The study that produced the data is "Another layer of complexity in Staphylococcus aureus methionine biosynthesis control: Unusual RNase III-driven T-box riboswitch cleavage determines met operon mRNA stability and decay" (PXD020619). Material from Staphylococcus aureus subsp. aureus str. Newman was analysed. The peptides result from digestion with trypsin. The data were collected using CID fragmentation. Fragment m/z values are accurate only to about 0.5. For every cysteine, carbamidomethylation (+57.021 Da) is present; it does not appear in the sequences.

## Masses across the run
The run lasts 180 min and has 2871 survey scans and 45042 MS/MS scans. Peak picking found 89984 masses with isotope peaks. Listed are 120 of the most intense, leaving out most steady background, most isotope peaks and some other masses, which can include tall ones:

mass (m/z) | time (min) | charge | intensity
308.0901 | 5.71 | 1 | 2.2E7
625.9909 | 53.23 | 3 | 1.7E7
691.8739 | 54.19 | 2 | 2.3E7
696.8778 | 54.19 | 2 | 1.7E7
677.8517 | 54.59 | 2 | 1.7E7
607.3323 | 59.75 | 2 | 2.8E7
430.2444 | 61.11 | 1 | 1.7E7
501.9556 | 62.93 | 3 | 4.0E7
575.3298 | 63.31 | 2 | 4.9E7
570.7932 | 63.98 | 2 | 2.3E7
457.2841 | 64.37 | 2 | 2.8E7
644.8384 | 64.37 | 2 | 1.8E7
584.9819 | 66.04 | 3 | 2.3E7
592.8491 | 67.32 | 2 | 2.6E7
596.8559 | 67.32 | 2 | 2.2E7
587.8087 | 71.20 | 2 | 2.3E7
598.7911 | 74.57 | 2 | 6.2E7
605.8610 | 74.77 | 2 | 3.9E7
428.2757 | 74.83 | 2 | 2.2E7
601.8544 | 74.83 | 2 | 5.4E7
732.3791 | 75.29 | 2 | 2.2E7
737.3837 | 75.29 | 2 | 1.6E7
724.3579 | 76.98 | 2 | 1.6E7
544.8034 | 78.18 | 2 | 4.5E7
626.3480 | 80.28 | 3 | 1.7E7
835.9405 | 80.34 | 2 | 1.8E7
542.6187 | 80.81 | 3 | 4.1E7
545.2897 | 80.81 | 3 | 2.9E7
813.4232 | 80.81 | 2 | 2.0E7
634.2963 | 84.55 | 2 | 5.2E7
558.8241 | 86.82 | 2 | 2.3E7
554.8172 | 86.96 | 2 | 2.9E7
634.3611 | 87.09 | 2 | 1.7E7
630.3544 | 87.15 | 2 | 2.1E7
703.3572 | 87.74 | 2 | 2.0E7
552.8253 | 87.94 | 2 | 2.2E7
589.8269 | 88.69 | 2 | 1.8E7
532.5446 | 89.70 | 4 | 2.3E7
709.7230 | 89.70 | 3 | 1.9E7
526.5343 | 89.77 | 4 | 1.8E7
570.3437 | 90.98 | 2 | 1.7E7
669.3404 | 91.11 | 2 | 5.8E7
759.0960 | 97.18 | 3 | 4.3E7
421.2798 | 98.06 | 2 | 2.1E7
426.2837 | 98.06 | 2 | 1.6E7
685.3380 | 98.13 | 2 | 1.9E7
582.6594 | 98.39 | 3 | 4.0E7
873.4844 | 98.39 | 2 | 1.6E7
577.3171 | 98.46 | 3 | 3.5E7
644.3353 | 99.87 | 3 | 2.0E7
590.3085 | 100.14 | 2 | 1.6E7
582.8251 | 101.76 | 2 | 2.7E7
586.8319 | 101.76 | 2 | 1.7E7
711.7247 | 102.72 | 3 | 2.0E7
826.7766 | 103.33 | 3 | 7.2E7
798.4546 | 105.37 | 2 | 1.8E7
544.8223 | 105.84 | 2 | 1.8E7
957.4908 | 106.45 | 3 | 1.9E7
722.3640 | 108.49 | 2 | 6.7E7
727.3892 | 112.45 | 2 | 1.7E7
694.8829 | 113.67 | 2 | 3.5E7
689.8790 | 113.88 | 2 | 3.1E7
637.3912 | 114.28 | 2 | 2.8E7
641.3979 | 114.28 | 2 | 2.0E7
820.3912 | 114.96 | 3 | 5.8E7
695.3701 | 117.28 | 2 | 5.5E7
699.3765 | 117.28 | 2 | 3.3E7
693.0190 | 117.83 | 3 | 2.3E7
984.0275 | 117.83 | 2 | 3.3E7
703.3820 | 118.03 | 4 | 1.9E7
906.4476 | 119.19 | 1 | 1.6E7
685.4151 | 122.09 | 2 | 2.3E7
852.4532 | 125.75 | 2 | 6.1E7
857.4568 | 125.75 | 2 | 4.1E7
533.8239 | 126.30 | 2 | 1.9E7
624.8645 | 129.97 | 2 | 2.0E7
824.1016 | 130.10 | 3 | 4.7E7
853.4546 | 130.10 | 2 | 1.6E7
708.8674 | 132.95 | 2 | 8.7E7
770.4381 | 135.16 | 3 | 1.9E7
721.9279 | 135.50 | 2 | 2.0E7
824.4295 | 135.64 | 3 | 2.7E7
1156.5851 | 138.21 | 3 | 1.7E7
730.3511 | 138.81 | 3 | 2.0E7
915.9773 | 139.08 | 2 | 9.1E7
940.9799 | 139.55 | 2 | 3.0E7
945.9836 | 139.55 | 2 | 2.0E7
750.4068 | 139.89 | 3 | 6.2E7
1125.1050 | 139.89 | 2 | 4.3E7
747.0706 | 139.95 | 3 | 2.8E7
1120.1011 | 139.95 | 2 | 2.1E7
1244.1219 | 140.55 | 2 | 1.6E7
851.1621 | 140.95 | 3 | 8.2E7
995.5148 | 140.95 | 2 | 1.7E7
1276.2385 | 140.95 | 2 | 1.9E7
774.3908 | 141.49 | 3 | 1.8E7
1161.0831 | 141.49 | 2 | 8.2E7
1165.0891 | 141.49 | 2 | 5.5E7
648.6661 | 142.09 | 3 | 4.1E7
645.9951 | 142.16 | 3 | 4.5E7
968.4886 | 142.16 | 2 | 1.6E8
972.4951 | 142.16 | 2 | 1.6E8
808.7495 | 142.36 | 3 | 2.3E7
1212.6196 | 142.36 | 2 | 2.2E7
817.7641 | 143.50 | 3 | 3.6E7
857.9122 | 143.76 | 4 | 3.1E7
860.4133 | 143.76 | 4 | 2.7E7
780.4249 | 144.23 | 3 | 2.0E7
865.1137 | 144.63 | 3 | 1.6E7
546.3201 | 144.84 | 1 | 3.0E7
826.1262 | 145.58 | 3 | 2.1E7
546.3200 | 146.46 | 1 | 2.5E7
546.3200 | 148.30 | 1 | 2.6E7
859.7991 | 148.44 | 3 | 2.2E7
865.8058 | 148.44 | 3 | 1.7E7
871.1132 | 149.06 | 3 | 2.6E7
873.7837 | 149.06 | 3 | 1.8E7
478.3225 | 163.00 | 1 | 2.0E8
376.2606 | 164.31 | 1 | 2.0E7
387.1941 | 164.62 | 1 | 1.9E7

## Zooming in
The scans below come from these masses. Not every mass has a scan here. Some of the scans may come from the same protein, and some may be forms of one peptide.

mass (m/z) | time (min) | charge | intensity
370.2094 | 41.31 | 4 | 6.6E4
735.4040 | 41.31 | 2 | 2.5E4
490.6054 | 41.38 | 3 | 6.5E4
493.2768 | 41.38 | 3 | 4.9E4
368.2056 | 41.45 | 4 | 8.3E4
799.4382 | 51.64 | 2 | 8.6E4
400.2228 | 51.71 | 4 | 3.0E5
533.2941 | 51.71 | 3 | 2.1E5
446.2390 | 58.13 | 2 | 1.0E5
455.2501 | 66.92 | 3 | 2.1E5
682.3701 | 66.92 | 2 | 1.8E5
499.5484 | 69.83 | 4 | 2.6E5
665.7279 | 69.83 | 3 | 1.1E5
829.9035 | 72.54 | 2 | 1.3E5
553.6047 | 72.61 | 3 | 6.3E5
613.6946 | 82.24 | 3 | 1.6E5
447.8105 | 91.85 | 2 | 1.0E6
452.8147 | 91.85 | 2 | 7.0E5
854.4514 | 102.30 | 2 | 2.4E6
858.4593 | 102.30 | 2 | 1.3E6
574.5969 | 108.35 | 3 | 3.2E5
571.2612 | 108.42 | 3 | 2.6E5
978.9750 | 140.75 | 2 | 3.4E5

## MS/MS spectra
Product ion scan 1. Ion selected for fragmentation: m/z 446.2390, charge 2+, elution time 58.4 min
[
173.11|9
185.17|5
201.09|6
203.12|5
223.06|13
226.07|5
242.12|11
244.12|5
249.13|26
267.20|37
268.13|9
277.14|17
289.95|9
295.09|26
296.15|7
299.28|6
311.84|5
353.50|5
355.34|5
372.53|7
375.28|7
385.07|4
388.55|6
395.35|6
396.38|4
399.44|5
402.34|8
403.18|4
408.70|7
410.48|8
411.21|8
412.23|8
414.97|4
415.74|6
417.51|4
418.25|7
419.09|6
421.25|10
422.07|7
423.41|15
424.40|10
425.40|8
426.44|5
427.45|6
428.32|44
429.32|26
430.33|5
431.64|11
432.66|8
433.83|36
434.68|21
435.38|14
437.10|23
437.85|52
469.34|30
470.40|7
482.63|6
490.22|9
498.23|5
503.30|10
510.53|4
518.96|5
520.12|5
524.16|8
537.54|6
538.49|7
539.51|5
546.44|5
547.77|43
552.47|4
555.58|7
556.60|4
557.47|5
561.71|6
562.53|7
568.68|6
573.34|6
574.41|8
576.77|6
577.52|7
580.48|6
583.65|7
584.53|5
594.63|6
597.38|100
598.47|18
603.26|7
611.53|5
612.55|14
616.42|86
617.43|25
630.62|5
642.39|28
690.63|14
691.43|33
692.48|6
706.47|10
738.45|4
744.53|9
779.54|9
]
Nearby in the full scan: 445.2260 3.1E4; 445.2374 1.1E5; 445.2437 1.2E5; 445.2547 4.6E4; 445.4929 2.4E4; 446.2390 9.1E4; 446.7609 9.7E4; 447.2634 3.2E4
Best candidate: FFQNLGR[+10.0083]
Posterior probability: 0.99
Source protein: PTS system, N-acetylglucosamine-specific IIBC component (NWMN_1619, A0A0H3KH20)
Fragment matches:
185.17 y1+
242.12 y2+
355.34 y3+
469.34 y4+
597.38 y5+
744.53 y6+
295.09 b2+
423.41 b3+
277.14 b2-H2O+
267.20 a2+
437.10 precursor-H2O++
470.40 y4+ iso1
598.47 y5+ iso1

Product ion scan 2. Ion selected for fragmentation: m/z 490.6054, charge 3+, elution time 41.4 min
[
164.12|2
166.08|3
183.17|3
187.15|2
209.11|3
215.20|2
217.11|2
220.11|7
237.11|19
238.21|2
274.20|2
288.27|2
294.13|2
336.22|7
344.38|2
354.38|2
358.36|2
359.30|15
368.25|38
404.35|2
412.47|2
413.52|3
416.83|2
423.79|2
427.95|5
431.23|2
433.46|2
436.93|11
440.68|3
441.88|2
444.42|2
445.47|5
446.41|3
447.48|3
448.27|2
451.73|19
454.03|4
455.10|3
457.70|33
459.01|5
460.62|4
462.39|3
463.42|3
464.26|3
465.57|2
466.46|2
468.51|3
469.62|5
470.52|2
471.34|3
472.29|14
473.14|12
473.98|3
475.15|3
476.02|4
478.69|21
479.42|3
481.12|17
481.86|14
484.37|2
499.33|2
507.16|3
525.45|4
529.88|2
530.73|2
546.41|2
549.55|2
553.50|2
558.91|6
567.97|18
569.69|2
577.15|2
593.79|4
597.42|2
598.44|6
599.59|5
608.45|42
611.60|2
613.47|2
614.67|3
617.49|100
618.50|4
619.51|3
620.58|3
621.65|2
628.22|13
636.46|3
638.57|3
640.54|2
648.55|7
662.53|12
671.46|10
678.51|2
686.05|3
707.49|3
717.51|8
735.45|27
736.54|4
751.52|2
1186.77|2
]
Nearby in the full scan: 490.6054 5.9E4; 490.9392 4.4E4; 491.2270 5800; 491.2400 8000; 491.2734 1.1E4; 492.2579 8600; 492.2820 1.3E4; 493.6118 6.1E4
Best candidate: VHVFDHPLIQHK
Posterior probability: 0.99
Source protein: Uracil phosphoribosyltransferase (upp, A6QIV6)
Fragment matches:
525.45 y4+
436.93 y7++
567.97 y9++
617.49 y10++
686.05 y11++
457.70 y11+++
237.11 b2+
336.22 b3+
598.44 b5+
593.79 b10++
662.53 b11++
608.45 y10-H2O++
451.73 y11-H2O+++
209.11 a2+
359.30 b6-H2O++ or y6-H2O++
368.25 y6++ or b6++
735.45 y6+ or b6+

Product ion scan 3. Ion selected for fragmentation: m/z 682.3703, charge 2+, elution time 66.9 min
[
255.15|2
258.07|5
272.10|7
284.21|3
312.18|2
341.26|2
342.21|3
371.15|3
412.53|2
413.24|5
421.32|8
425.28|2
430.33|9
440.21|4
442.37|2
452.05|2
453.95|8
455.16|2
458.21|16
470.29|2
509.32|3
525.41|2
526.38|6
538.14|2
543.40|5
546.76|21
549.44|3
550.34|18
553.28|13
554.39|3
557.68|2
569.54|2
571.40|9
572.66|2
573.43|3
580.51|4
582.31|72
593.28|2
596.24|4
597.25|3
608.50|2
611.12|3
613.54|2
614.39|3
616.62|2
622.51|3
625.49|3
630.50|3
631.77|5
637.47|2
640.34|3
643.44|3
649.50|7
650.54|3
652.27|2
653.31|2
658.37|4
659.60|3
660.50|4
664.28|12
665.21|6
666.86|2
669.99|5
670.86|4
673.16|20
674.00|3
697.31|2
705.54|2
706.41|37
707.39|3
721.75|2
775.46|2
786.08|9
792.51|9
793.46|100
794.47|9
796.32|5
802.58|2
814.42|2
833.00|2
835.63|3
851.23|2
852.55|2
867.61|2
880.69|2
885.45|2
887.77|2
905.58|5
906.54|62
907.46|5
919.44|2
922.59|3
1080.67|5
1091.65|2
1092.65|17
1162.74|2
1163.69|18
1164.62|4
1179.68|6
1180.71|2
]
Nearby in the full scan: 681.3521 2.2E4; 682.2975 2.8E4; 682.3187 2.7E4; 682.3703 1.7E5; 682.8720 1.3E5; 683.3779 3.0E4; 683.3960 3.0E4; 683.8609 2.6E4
Best candidate: TVAWISGVEHVR[+10.0083]
Posterior probability: 0.99
Source protein: Asparagine--tRNA ligase (asnS, A6QH05)
Fragment matches:
284.21 y2+
421.32 y3+
550.34 y4+
649.50 y5+
706.41 y6+
793.46 y7+
906.54 y8+
453.95 y8++
1092.65 y9+
546.76 y9++
1163.69 y10+
582.31 y10++
458.21 b4+
571.40 b5+
658.37 b6+
814.42 b8+
1080.67 b10+
1179.68 b11+
775.46 y7-H2O+
440.21 b4-H2O+
553.28 b5-H2O+
640.34 b6-H2O+
430.33 a4+
543.40 a5+
650.54 y5+ iso1
707.39 y6+ iso1
794.47 y7+ iso1
907.46 y8+ iso1
1164.62 y10+ iso1
1180.71 b11+ iso1

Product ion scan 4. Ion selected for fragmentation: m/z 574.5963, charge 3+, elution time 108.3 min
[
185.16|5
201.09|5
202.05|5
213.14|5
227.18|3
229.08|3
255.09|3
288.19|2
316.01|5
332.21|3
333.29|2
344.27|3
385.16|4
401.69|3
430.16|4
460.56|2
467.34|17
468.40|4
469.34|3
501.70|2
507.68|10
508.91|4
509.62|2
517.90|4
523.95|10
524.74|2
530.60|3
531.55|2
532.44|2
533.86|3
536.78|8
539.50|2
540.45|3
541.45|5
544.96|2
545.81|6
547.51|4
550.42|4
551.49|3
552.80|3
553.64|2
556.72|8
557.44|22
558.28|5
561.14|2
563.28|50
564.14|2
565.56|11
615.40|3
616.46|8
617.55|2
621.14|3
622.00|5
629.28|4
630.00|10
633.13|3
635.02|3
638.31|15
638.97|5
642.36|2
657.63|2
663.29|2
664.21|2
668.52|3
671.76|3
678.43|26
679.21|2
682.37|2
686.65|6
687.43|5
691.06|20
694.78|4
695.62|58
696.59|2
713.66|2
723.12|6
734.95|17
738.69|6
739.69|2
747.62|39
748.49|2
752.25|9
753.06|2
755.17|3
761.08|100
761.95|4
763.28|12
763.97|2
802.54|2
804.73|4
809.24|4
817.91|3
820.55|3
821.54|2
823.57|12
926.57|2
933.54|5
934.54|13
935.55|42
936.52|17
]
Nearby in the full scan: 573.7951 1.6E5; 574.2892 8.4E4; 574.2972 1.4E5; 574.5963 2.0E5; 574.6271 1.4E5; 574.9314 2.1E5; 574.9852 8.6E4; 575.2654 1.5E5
Best candidate: SNMNQTIMDAFHFR[+10.0083]
Posterior probability: 0.99
Source protein: Putative NAD(P)H nitroreductase SAV2523 (SAV2523, Q99RB2)
Fragment matches:
185.16 y1+
332.21 y2+
616.46 y4+
802.54 y6+
933.54 y7+
467.34 y7++
523.95 y8++
638.31 y10++
695.62 y11++
761.08 y12++
507.68 y12+++
202.05 b2+
565.56 y9-H2O++
617.55 y4+ iso1

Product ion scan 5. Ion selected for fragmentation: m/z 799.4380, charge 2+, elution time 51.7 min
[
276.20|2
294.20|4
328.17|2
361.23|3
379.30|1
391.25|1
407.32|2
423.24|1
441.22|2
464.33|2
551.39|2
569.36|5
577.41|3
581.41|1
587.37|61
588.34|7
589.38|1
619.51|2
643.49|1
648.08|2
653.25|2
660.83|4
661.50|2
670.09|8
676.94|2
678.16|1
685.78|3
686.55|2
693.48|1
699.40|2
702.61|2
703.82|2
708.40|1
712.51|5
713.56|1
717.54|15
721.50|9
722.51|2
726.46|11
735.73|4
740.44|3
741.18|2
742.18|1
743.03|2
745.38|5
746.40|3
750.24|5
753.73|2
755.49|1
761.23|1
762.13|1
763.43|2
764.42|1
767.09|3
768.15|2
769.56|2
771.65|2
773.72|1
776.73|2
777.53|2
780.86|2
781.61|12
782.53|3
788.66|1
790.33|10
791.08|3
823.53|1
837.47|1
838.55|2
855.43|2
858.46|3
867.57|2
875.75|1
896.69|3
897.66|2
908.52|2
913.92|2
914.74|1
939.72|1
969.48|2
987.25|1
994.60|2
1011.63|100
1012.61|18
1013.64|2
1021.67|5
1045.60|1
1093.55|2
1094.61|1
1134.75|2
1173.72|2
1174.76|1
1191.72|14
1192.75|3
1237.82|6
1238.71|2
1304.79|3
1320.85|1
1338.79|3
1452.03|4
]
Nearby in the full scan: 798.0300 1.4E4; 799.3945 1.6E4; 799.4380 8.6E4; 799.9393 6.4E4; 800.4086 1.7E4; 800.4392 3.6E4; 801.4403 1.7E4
Best candidate: VGHIGLYRDPETLK
Posterior probability: 0.99
Source protein: Uracil phosphoribosyltransferase (upp, A6QIV6)
Fragment matches:
361.23 y3+
587.37 y5+
858.46 y7+
1021.67 y8+
1191.72 y10+
1304.79 y11+
721.50 y12++
294.20 b3+
577.41 b6+
740.44 b7+
896.69 b8+
1011.63 b9+
1237.82 b11+
1338.79 b12+
670.09 b12++
726.46 b13++
569.36 y5-H2O+
717.54 b13-H2O++
790.33 precursor-H2O++
588.34 y5+ iso1
897.66 b8+ iso1
1012.61 b9+ iso1
1192.75 y10+ iso1
1238.71 b11+ iso1

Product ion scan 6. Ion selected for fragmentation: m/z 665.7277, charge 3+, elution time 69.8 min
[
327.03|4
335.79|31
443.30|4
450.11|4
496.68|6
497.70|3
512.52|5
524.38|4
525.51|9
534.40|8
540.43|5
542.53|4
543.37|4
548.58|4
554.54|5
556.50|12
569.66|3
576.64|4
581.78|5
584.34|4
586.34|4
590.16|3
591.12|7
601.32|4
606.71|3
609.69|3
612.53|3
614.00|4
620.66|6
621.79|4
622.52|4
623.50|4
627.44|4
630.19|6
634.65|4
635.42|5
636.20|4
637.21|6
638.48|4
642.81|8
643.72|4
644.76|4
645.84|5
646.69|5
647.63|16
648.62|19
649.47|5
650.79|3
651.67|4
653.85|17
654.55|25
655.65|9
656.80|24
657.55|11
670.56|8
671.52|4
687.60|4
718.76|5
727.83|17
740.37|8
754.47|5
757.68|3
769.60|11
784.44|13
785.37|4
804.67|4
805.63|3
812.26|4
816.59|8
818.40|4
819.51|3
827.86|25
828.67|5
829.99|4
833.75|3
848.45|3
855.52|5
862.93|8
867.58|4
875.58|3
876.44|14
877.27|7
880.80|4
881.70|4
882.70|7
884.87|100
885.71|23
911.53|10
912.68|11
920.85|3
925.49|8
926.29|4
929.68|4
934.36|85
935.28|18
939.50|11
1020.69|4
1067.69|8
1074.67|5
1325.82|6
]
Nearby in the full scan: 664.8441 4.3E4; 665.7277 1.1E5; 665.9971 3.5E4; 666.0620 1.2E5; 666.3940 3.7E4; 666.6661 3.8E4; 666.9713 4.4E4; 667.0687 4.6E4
Best candidate: KVNSLEIVTLLDKPNRR
Posterior probability: 0.99
Source protein: Hypoxanthine-guanine phosphoribosyltransferase (hpt, P65827)
Fragment matches:
670.56 y5+
335.79 y5++
827.86 y14++
884.87 y15++
934.36 y16++
784.44 b7+
1325.82 b12+
911.53 b16++
727.83 b13++ or y12++
925.49 y16-NH3++ or y16-H2O++

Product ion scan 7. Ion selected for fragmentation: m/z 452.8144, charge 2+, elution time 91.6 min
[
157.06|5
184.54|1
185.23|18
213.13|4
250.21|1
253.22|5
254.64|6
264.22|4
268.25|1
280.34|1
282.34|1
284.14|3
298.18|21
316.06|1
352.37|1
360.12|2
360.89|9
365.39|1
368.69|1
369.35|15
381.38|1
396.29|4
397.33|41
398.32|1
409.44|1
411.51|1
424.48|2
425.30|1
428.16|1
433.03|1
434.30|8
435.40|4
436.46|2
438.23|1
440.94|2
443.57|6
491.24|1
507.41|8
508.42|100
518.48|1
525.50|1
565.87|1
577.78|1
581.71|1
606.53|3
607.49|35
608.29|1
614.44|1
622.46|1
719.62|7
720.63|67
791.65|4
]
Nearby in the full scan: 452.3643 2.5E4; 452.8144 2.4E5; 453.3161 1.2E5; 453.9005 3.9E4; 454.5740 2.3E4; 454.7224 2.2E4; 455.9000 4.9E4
Best candidate: LAIVPILR[+10.0083]
Posterior probability: 0.99
Source protein: Uracil phosphoribosyltransferase (upp, A6QIV6)
Fragment matches:
508.42 y4+
607.49 y5+
720.63 y6+
360.89 y6++
791.65 y7+
396.29 y7++
397.33 b4+
157.06 a2+
369.35 a4+
185.23 y1+ or b2+
298.18 y2+ or b3+
398.32 b4+ iso1
608.29 y5+ iso1

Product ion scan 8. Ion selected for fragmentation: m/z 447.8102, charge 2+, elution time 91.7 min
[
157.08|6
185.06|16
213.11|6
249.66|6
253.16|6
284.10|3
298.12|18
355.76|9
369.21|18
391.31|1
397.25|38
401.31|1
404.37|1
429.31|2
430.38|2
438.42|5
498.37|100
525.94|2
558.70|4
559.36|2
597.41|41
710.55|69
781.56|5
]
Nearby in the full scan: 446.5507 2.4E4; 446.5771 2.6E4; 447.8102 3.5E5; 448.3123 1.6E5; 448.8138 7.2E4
Compared with scan 7, the neutral mass is about 10.01 Da lighter. Shared peaks include scan 7's b4+. Shifted by that mass, divided by the ion's charge: that scan's y4+ to 498.37, y5+ to 597.41, y6+ to 710.55, y6++ to 355.76, y7+ to 781.56.
Best candidate: LAIVPILR
Posterior probability: 0.99
Source protein: Uracil phosphoribosyltransferase (upp, A6QIV6)
Fragment matches:
401.31 y3+
498.37 y4+
249.66 y4++
597.41 y5+
710.55 y6+
355.76 y6++
781.56 y7+
185.06 b2+
298.12 b3+
397.25 b4+
369.21 a4+

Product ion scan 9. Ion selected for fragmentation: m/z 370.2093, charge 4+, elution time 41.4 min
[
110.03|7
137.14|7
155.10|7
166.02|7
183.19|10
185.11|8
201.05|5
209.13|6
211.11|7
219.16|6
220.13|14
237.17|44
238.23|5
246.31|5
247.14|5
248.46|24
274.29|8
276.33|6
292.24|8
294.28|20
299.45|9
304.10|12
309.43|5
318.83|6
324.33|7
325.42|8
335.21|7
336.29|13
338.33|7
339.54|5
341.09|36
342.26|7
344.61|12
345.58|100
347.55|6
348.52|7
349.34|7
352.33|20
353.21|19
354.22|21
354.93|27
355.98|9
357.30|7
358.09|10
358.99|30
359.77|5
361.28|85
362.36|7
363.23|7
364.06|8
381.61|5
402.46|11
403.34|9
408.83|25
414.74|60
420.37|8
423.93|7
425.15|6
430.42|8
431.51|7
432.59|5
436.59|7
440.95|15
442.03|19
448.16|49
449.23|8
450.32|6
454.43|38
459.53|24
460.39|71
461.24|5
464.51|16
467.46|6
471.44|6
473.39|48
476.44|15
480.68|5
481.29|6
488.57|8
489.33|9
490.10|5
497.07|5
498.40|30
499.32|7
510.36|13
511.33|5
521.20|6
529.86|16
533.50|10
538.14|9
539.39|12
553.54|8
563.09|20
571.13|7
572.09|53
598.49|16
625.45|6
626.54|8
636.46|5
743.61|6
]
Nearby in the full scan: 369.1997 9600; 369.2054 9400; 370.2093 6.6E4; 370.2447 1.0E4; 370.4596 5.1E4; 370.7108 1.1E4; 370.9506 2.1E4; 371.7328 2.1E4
Relative to scan 2, this peptide measures about 8.01 Da heavier. Shared peaks include that scan's b2+, b3+ and b5+. Shifted by that mass, divided by the ion's charge: that scan's y4+ to 533.50, y7++ to 440.95, y9++ to 572.09, y11+++ to 460.39.
Best candidate: VHVFDHPLIQHK[+8.0142]
Posterior probability: 0.99
Source protein: Uracil phosphoribosyltransferase (upp, A6QIV6)
Fragment matches:
155.10 y1+
292.24 y2+
420.37 y3+
533.50 y4+
743.61 y6+
440.95 y7++
498.40 y8++
572.09 y9++
414.74 y10+++
460.39 y11+++
237.17 b2+
336.29 b3+
598.49 b5+
473.39 b8++
529.86 b9++
209.13 a2+
110.03 Imm-H

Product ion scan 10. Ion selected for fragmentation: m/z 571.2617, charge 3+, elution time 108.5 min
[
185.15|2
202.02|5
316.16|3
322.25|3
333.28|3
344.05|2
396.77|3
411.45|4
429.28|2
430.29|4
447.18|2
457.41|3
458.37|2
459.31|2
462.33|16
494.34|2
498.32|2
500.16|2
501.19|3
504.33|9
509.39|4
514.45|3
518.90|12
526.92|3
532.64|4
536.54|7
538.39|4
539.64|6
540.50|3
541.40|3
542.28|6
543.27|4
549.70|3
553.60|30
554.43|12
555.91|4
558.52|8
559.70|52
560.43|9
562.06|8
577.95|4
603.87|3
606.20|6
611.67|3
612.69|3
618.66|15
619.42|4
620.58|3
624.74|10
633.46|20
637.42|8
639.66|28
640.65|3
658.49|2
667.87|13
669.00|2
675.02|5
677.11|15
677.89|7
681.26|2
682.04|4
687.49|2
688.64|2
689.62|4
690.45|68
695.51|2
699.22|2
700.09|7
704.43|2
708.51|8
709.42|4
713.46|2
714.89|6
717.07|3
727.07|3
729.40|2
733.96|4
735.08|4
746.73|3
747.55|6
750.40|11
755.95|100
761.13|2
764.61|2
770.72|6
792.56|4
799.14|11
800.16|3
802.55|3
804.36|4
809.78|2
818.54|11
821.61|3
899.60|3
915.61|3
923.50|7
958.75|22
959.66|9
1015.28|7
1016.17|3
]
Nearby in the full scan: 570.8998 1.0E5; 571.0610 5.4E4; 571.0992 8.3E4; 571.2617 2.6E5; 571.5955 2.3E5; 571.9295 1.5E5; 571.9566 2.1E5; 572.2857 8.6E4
Relative to scan 4, this peptide measures about 10.00 Da lighter. Recurring here: that scan's b2+. Moved by the same mass, divided by the ion's charge: scan 4's y2+ to 322.25, y7+ to 923.50, y7++ to 462.33, y8++ to 518.90, y10++ to 633.46.
Best candidate: SNMNQTIMDAFHFR
Posterior probability: 0.99
Source protein: Putative NAD(P)H nitroreductase SAV2523 (SAV2523, Q99RB2)
Fragment matches:
322.25 y2+
459.31 y3+
677.11 y5+
923.50 y7+
462.33 y7++
518.90 y8++
633.46 y10++
690.45 y11++
755.95 y12++
504.33 y12+++
202.02 b2+
447.18 b4+
553.60 b10++
560.43 y9-H2O++

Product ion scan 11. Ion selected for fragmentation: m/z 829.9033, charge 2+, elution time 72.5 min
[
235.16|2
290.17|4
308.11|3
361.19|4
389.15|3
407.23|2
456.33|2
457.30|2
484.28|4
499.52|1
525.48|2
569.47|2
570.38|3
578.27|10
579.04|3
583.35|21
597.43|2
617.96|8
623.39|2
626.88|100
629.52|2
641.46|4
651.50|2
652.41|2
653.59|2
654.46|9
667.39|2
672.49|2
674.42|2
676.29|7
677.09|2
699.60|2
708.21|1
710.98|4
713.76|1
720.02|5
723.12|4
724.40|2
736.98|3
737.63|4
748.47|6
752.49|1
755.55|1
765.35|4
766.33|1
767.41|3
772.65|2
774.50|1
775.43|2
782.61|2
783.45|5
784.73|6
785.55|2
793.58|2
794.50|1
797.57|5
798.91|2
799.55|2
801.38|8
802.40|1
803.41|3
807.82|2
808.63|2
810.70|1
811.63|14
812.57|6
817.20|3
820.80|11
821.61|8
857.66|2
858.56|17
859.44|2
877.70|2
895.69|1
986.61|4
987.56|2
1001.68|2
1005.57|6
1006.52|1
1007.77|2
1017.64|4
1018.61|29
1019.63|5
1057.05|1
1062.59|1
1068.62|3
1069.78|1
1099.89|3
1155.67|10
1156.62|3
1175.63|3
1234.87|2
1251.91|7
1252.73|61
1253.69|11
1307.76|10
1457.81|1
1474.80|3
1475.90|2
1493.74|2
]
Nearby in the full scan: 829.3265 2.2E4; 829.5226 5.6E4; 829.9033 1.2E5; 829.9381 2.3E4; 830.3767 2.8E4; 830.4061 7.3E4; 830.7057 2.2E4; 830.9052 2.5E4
Best candidate: YGSVPHCGFGLGLER[+10.0083]
Posterior probability: 0.99
Source protein: Asparagine--tRNA ligase (asnS, A6QH05)
Fragment matches:
484.28 y4+
654.46 y6+
858.56 y8+
1018.61 y9+
1155.67 y10+
578.27 y10++
1252.73 y11+
626.88 y11++
720.02 y13++
748.47 y14++
308.11 b3+
641.46 b6+
801.38 b7+
1005.57 b9+
1062.59 b10+
1175.63 b11+
1474.80 b14+
290.17 b3-H2O+
623.39 b6-H2O+
820.80 precursor-H2O++
802.40 b7+ iso1
859.44 y8+ iso1
1006.52 b9+ iso1
1019.63 y9+ iso1
1156.62 y10+ iso1
1253.69 y11+ iso1
1475.90 b14+ iso1

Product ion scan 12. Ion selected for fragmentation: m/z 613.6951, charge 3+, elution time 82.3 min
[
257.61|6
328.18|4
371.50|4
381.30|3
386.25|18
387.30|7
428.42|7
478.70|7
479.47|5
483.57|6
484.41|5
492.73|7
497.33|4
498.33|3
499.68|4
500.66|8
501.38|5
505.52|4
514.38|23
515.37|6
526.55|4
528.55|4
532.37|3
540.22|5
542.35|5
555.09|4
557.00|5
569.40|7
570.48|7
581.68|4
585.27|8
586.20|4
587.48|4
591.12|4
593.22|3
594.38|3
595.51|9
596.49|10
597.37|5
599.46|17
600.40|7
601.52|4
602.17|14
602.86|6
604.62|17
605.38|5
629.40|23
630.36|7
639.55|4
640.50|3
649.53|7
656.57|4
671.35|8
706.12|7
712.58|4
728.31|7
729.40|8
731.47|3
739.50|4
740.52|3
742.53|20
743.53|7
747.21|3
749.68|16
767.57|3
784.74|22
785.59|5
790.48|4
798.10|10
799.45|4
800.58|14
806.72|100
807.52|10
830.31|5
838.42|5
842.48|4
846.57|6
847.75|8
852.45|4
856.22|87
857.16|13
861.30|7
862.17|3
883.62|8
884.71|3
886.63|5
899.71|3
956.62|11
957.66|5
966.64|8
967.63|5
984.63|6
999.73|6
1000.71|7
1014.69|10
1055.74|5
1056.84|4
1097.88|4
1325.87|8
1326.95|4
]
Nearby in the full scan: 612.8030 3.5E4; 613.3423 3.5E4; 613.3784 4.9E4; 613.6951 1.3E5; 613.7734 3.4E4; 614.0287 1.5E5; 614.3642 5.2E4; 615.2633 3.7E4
Against scan 6, the neutral mass is about 156.10 Da lighter. The peaks in common include that scan's b12+. Moved by the same mass, divided by the ion's charge: that scan's y5+ to 514.38 (y4+ here), y14++ to 749.68 (y13++ here), y15++ to 806.72 (y14++ here), y16++ to 856.22 (y15++ here).
Best candidate: KVNSLEIVTLLDKPNR
Posterior probability: 0.99
Source protein: Hypoxanthine-guanine phosphoribosyltransferase (hpt, P65827)
Fragment matches:
386.25 y3+
514.38 y4+
629.40 y5+
742.53 y6+
956.62 y8+
1055.74 y9+
649.53 y11++
706.12 y12++
749.68 y13++
806.72 y14++
856.22 y15++
542.35 b5+
671.35 b6+
883.62 b8+
984.63 b9+
1325.87 b12+
497.33 y4-NH3+
966.64 b9-H2O+
515.37 y4+ iso1
630.36 y5+ iso1
743.53 y6+ iso1
884.71 b8+ iso1
957.66 y8+ iso1
1056.84 y9+ iso1
1326.95 b12+ iso1

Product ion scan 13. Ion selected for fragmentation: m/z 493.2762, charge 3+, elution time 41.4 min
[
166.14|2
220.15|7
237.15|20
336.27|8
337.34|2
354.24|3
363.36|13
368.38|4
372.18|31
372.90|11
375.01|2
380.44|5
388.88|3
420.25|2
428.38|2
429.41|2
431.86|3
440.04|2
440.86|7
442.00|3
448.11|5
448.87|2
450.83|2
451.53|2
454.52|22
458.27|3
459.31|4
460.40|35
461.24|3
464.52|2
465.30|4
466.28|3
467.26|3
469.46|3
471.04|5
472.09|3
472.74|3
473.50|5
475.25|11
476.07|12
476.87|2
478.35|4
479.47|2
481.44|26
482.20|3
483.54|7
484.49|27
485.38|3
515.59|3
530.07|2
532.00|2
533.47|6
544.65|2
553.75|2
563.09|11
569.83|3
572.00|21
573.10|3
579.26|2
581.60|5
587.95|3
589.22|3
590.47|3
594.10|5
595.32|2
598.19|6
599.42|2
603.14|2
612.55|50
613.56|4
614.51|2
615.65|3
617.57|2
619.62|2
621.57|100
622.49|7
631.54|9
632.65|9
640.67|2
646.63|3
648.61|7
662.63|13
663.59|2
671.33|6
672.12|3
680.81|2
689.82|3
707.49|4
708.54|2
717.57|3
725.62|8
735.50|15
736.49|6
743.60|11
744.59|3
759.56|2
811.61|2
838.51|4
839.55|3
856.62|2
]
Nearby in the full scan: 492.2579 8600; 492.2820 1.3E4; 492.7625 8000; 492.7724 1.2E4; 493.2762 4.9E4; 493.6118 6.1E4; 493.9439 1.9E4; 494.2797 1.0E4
Same neutral mass as scan 9, at another charge and at about the same time. Shared peaks include that scan's b2+, b3+, y3+, y4+, y6+, y9++ and y11+++.
Best candidate: VHVFDHPLIQHK[+8.0142]
Posterior probability: 0.99
Source protein: Uracil phosphoribosyltransferase (upp, A6QIV6)
Fragment matches:
420.25 y3+
533.47 y4+
743.60 y6+
372.18 y6++
572.00 y9++
621.57 y10++
460.40 y11+++
237.15 b2+
336.27 b3+
735.50 b6+
662.63 b11++
563.09 y9-H2O++
612.55 y10-H2O++
736.49 b6+ iso1
744.59 y6+ iso1

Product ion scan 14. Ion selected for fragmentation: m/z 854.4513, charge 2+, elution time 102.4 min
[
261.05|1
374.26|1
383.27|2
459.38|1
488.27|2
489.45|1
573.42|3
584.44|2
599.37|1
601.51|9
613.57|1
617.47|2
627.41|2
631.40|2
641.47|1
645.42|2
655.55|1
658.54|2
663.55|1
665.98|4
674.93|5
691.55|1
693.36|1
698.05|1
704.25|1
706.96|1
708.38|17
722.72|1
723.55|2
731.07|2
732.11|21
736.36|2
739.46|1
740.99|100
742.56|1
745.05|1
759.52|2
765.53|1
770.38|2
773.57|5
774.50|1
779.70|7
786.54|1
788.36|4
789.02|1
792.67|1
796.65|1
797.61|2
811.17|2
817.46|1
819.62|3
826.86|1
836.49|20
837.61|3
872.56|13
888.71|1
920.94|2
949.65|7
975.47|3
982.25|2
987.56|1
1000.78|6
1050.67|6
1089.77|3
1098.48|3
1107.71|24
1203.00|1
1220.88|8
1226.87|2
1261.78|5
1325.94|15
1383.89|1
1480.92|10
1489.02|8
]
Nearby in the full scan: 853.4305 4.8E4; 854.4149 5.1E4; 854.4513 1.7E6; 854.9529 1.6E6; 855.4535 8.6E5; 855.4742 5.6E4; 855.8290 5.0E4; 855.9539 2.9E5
Best candidate: NLPYIGTLKPEVYSN
Posterior probability: 0.99
Source protein: Hypoxanthine-guanine phosphoribosyltransferase (hpt, P65827)
Fragment matches:
383.27 y3+
708.38 y6+
836.49 y7+
949.65 y8+
1050.67 y9+
1107.71 y10+
1220.88 y11+
1480.92 y13+
740.99 y13++
797.61 y14++
601.51 b5+
658.54 b6+
872.56 b8+
1000.78 b9+
1226.87 b11+
1325.94 b12+
1489.02 b13+
819.62 y7-NH3+
1089.77 y10-H2O+
732.11 y13-H2O++
573.42 a5+
837.61 y7+ iso1

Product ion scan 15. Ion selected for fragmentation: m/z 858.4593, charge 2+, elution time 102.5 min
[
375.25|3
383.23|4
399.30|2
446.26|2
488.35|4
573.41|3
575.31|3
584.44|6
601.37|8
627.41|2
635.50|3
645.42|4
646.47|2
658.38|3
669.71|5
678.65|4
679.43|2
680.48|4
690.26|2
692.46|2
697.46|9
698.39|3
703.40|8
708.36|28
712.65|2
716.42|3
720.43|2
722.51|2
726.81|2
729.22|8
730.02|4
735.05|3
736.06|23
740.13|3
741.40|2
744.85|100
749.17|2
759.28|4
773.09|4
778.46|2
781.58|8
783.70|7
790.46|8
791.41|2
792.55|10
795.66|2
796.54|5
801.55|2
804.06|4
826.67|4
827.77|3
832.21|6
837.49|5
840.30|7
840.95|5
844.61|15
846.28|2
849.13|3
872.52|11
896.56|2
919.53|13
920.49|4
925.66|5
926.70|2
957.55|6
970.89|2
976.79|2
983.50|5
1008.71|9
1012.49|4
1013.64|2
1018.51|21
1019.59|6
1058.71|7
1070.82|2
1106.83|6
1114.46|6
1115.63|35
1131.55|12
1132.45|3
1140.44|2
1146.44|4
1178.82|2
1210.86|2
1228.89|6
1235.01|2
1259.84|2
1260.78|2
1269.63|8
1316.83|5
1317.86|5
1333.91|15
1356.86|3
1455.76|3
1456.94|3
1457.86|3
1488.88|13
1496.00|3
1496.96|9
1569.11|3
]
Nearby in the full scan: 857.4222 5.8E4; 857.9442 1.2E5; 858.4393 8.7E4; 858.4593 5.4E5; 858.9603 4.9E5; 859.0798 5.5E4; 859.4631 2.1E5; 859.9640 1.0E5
Against scan 14, this peptide measures about 8.02 Da heavier. Shared peaks include scan 14's b5+, b6+, b8+, y3+ and y6+. Moved by the same mass: that scan's b9+ to 1008.71, b12+ to 1333.91, b13+ to 1496.96, y7+ to 844.61, y8+ to 957.55.
Best candidate: NLPYIGTLK[+8.0142]PEVYSN
Posterior probability: 0.99
Source protein: Hypoxanthine-guanine phosphoribosyltransferase (hpt, P65827)
Fragment matches:
383.23 y3+
708.36 y6+
844.61 y7+
957.55 y8+
1058.71 y9+
1115.63 y10+
1228.89 y11+
1488.88 y13+
744.85 y13++
488.35 b4+
601.37 b5+
658.38 b6+
872.52 b8+
1008.71 b9+
1333.91 b12+
1496.96 b13+
736.06 y13-H2O++
584.44 b5-NH3+
741.40 b7-H2O+
1316.83 b12-NH3+
573.41 a5+
792.55 b14++ or y14-H2O++
1317.86 b12-NH3+ iso1

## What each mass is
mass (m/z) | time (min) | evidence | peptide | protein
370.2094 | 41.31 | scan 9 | VHVFDHPLIQHK[+8.0142] | upp
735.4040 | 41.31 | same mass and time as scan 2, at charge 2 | VHVFDHPLIQHK | upp
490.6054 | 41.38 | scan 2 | VHVFDHPLIQHK | upp
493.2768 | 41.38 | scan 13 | VHVFDHPLIQHK[+8.0142] | upp
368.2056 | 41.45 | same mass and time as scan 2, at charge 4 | VHVFDHPLIQHK | upp
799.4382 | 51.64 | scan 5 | VGHIGLYRDPETLK | upp
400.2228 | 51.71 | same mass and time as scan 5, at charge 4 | VGHIGLYRDPETLK | upp
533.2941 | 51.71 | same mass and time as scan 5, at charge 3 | VGHIGLYRDPETLK | upp
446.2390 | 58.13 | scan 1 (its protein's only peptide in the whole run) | FFQNLGR[+10.0083] | PTS system, N-acetylglucosamine-specific IIBC component (A0A0H3KH20) (rests on one peptide)
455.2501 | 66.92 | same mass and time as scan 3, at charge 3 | TVAWISGVEHVR[+10.0083] | asnS
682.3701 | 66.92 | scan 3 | TVAWISGVEHVR[+10.0083] | asnS
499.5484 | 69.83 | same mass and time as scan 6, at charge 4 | KVNSLEIVTLLDKPNRR | hpt
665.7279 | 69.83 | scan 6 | KVNSLEIVTLLDKPNRR | hpt
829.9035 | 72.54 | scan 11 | YGSVPHCGFGLGLER[+10.0083] | asnS
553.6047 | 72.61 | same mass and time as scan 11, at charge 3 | YGSVPHCGFGLGLER[+10.0083] | asnS
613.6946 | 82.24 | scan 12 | KVNSLEIVTLLDKPNR | hpt
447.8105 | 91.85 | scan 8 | LAIVPILR | upp
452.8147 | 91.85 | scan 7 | LAIVPILR[+10.0083] | upp
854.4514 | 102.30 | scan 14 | NLPYIGTLKPEVYSN | hpt
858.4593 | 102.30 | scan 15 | NLPYIGTLK[+8.0142]PEVYSN | hpt
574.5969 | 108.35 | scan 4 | SNMNQTIMDAFHFR[+10.0083] | SAV2523
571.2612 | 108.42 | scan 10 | SNMNQTIMDAFHFR | SAV2523
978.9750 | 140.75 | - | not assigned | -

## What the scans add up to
- Scans 2, 5, 7, 8, 9 and 13: 3 peptides of Uracil phosphoribosyltransferase (upp, A6QIV6). These scans cover residues 4-15, 72-79 and 97-110 of its 209 residues.
- Scans 3 and 11: 2 peptides of Asparagine--tRNA ligase (asnS, A6QH05). These scans cover residues 390-416 of its 430 residues.
- Scans 6, 12, 14 and 15: 3 peptides of Hypoxanthine-guanine phosphoribosyltransferase (hpt, P65827). These scans cover residues 118-134 and 165-179 of its 179 residues.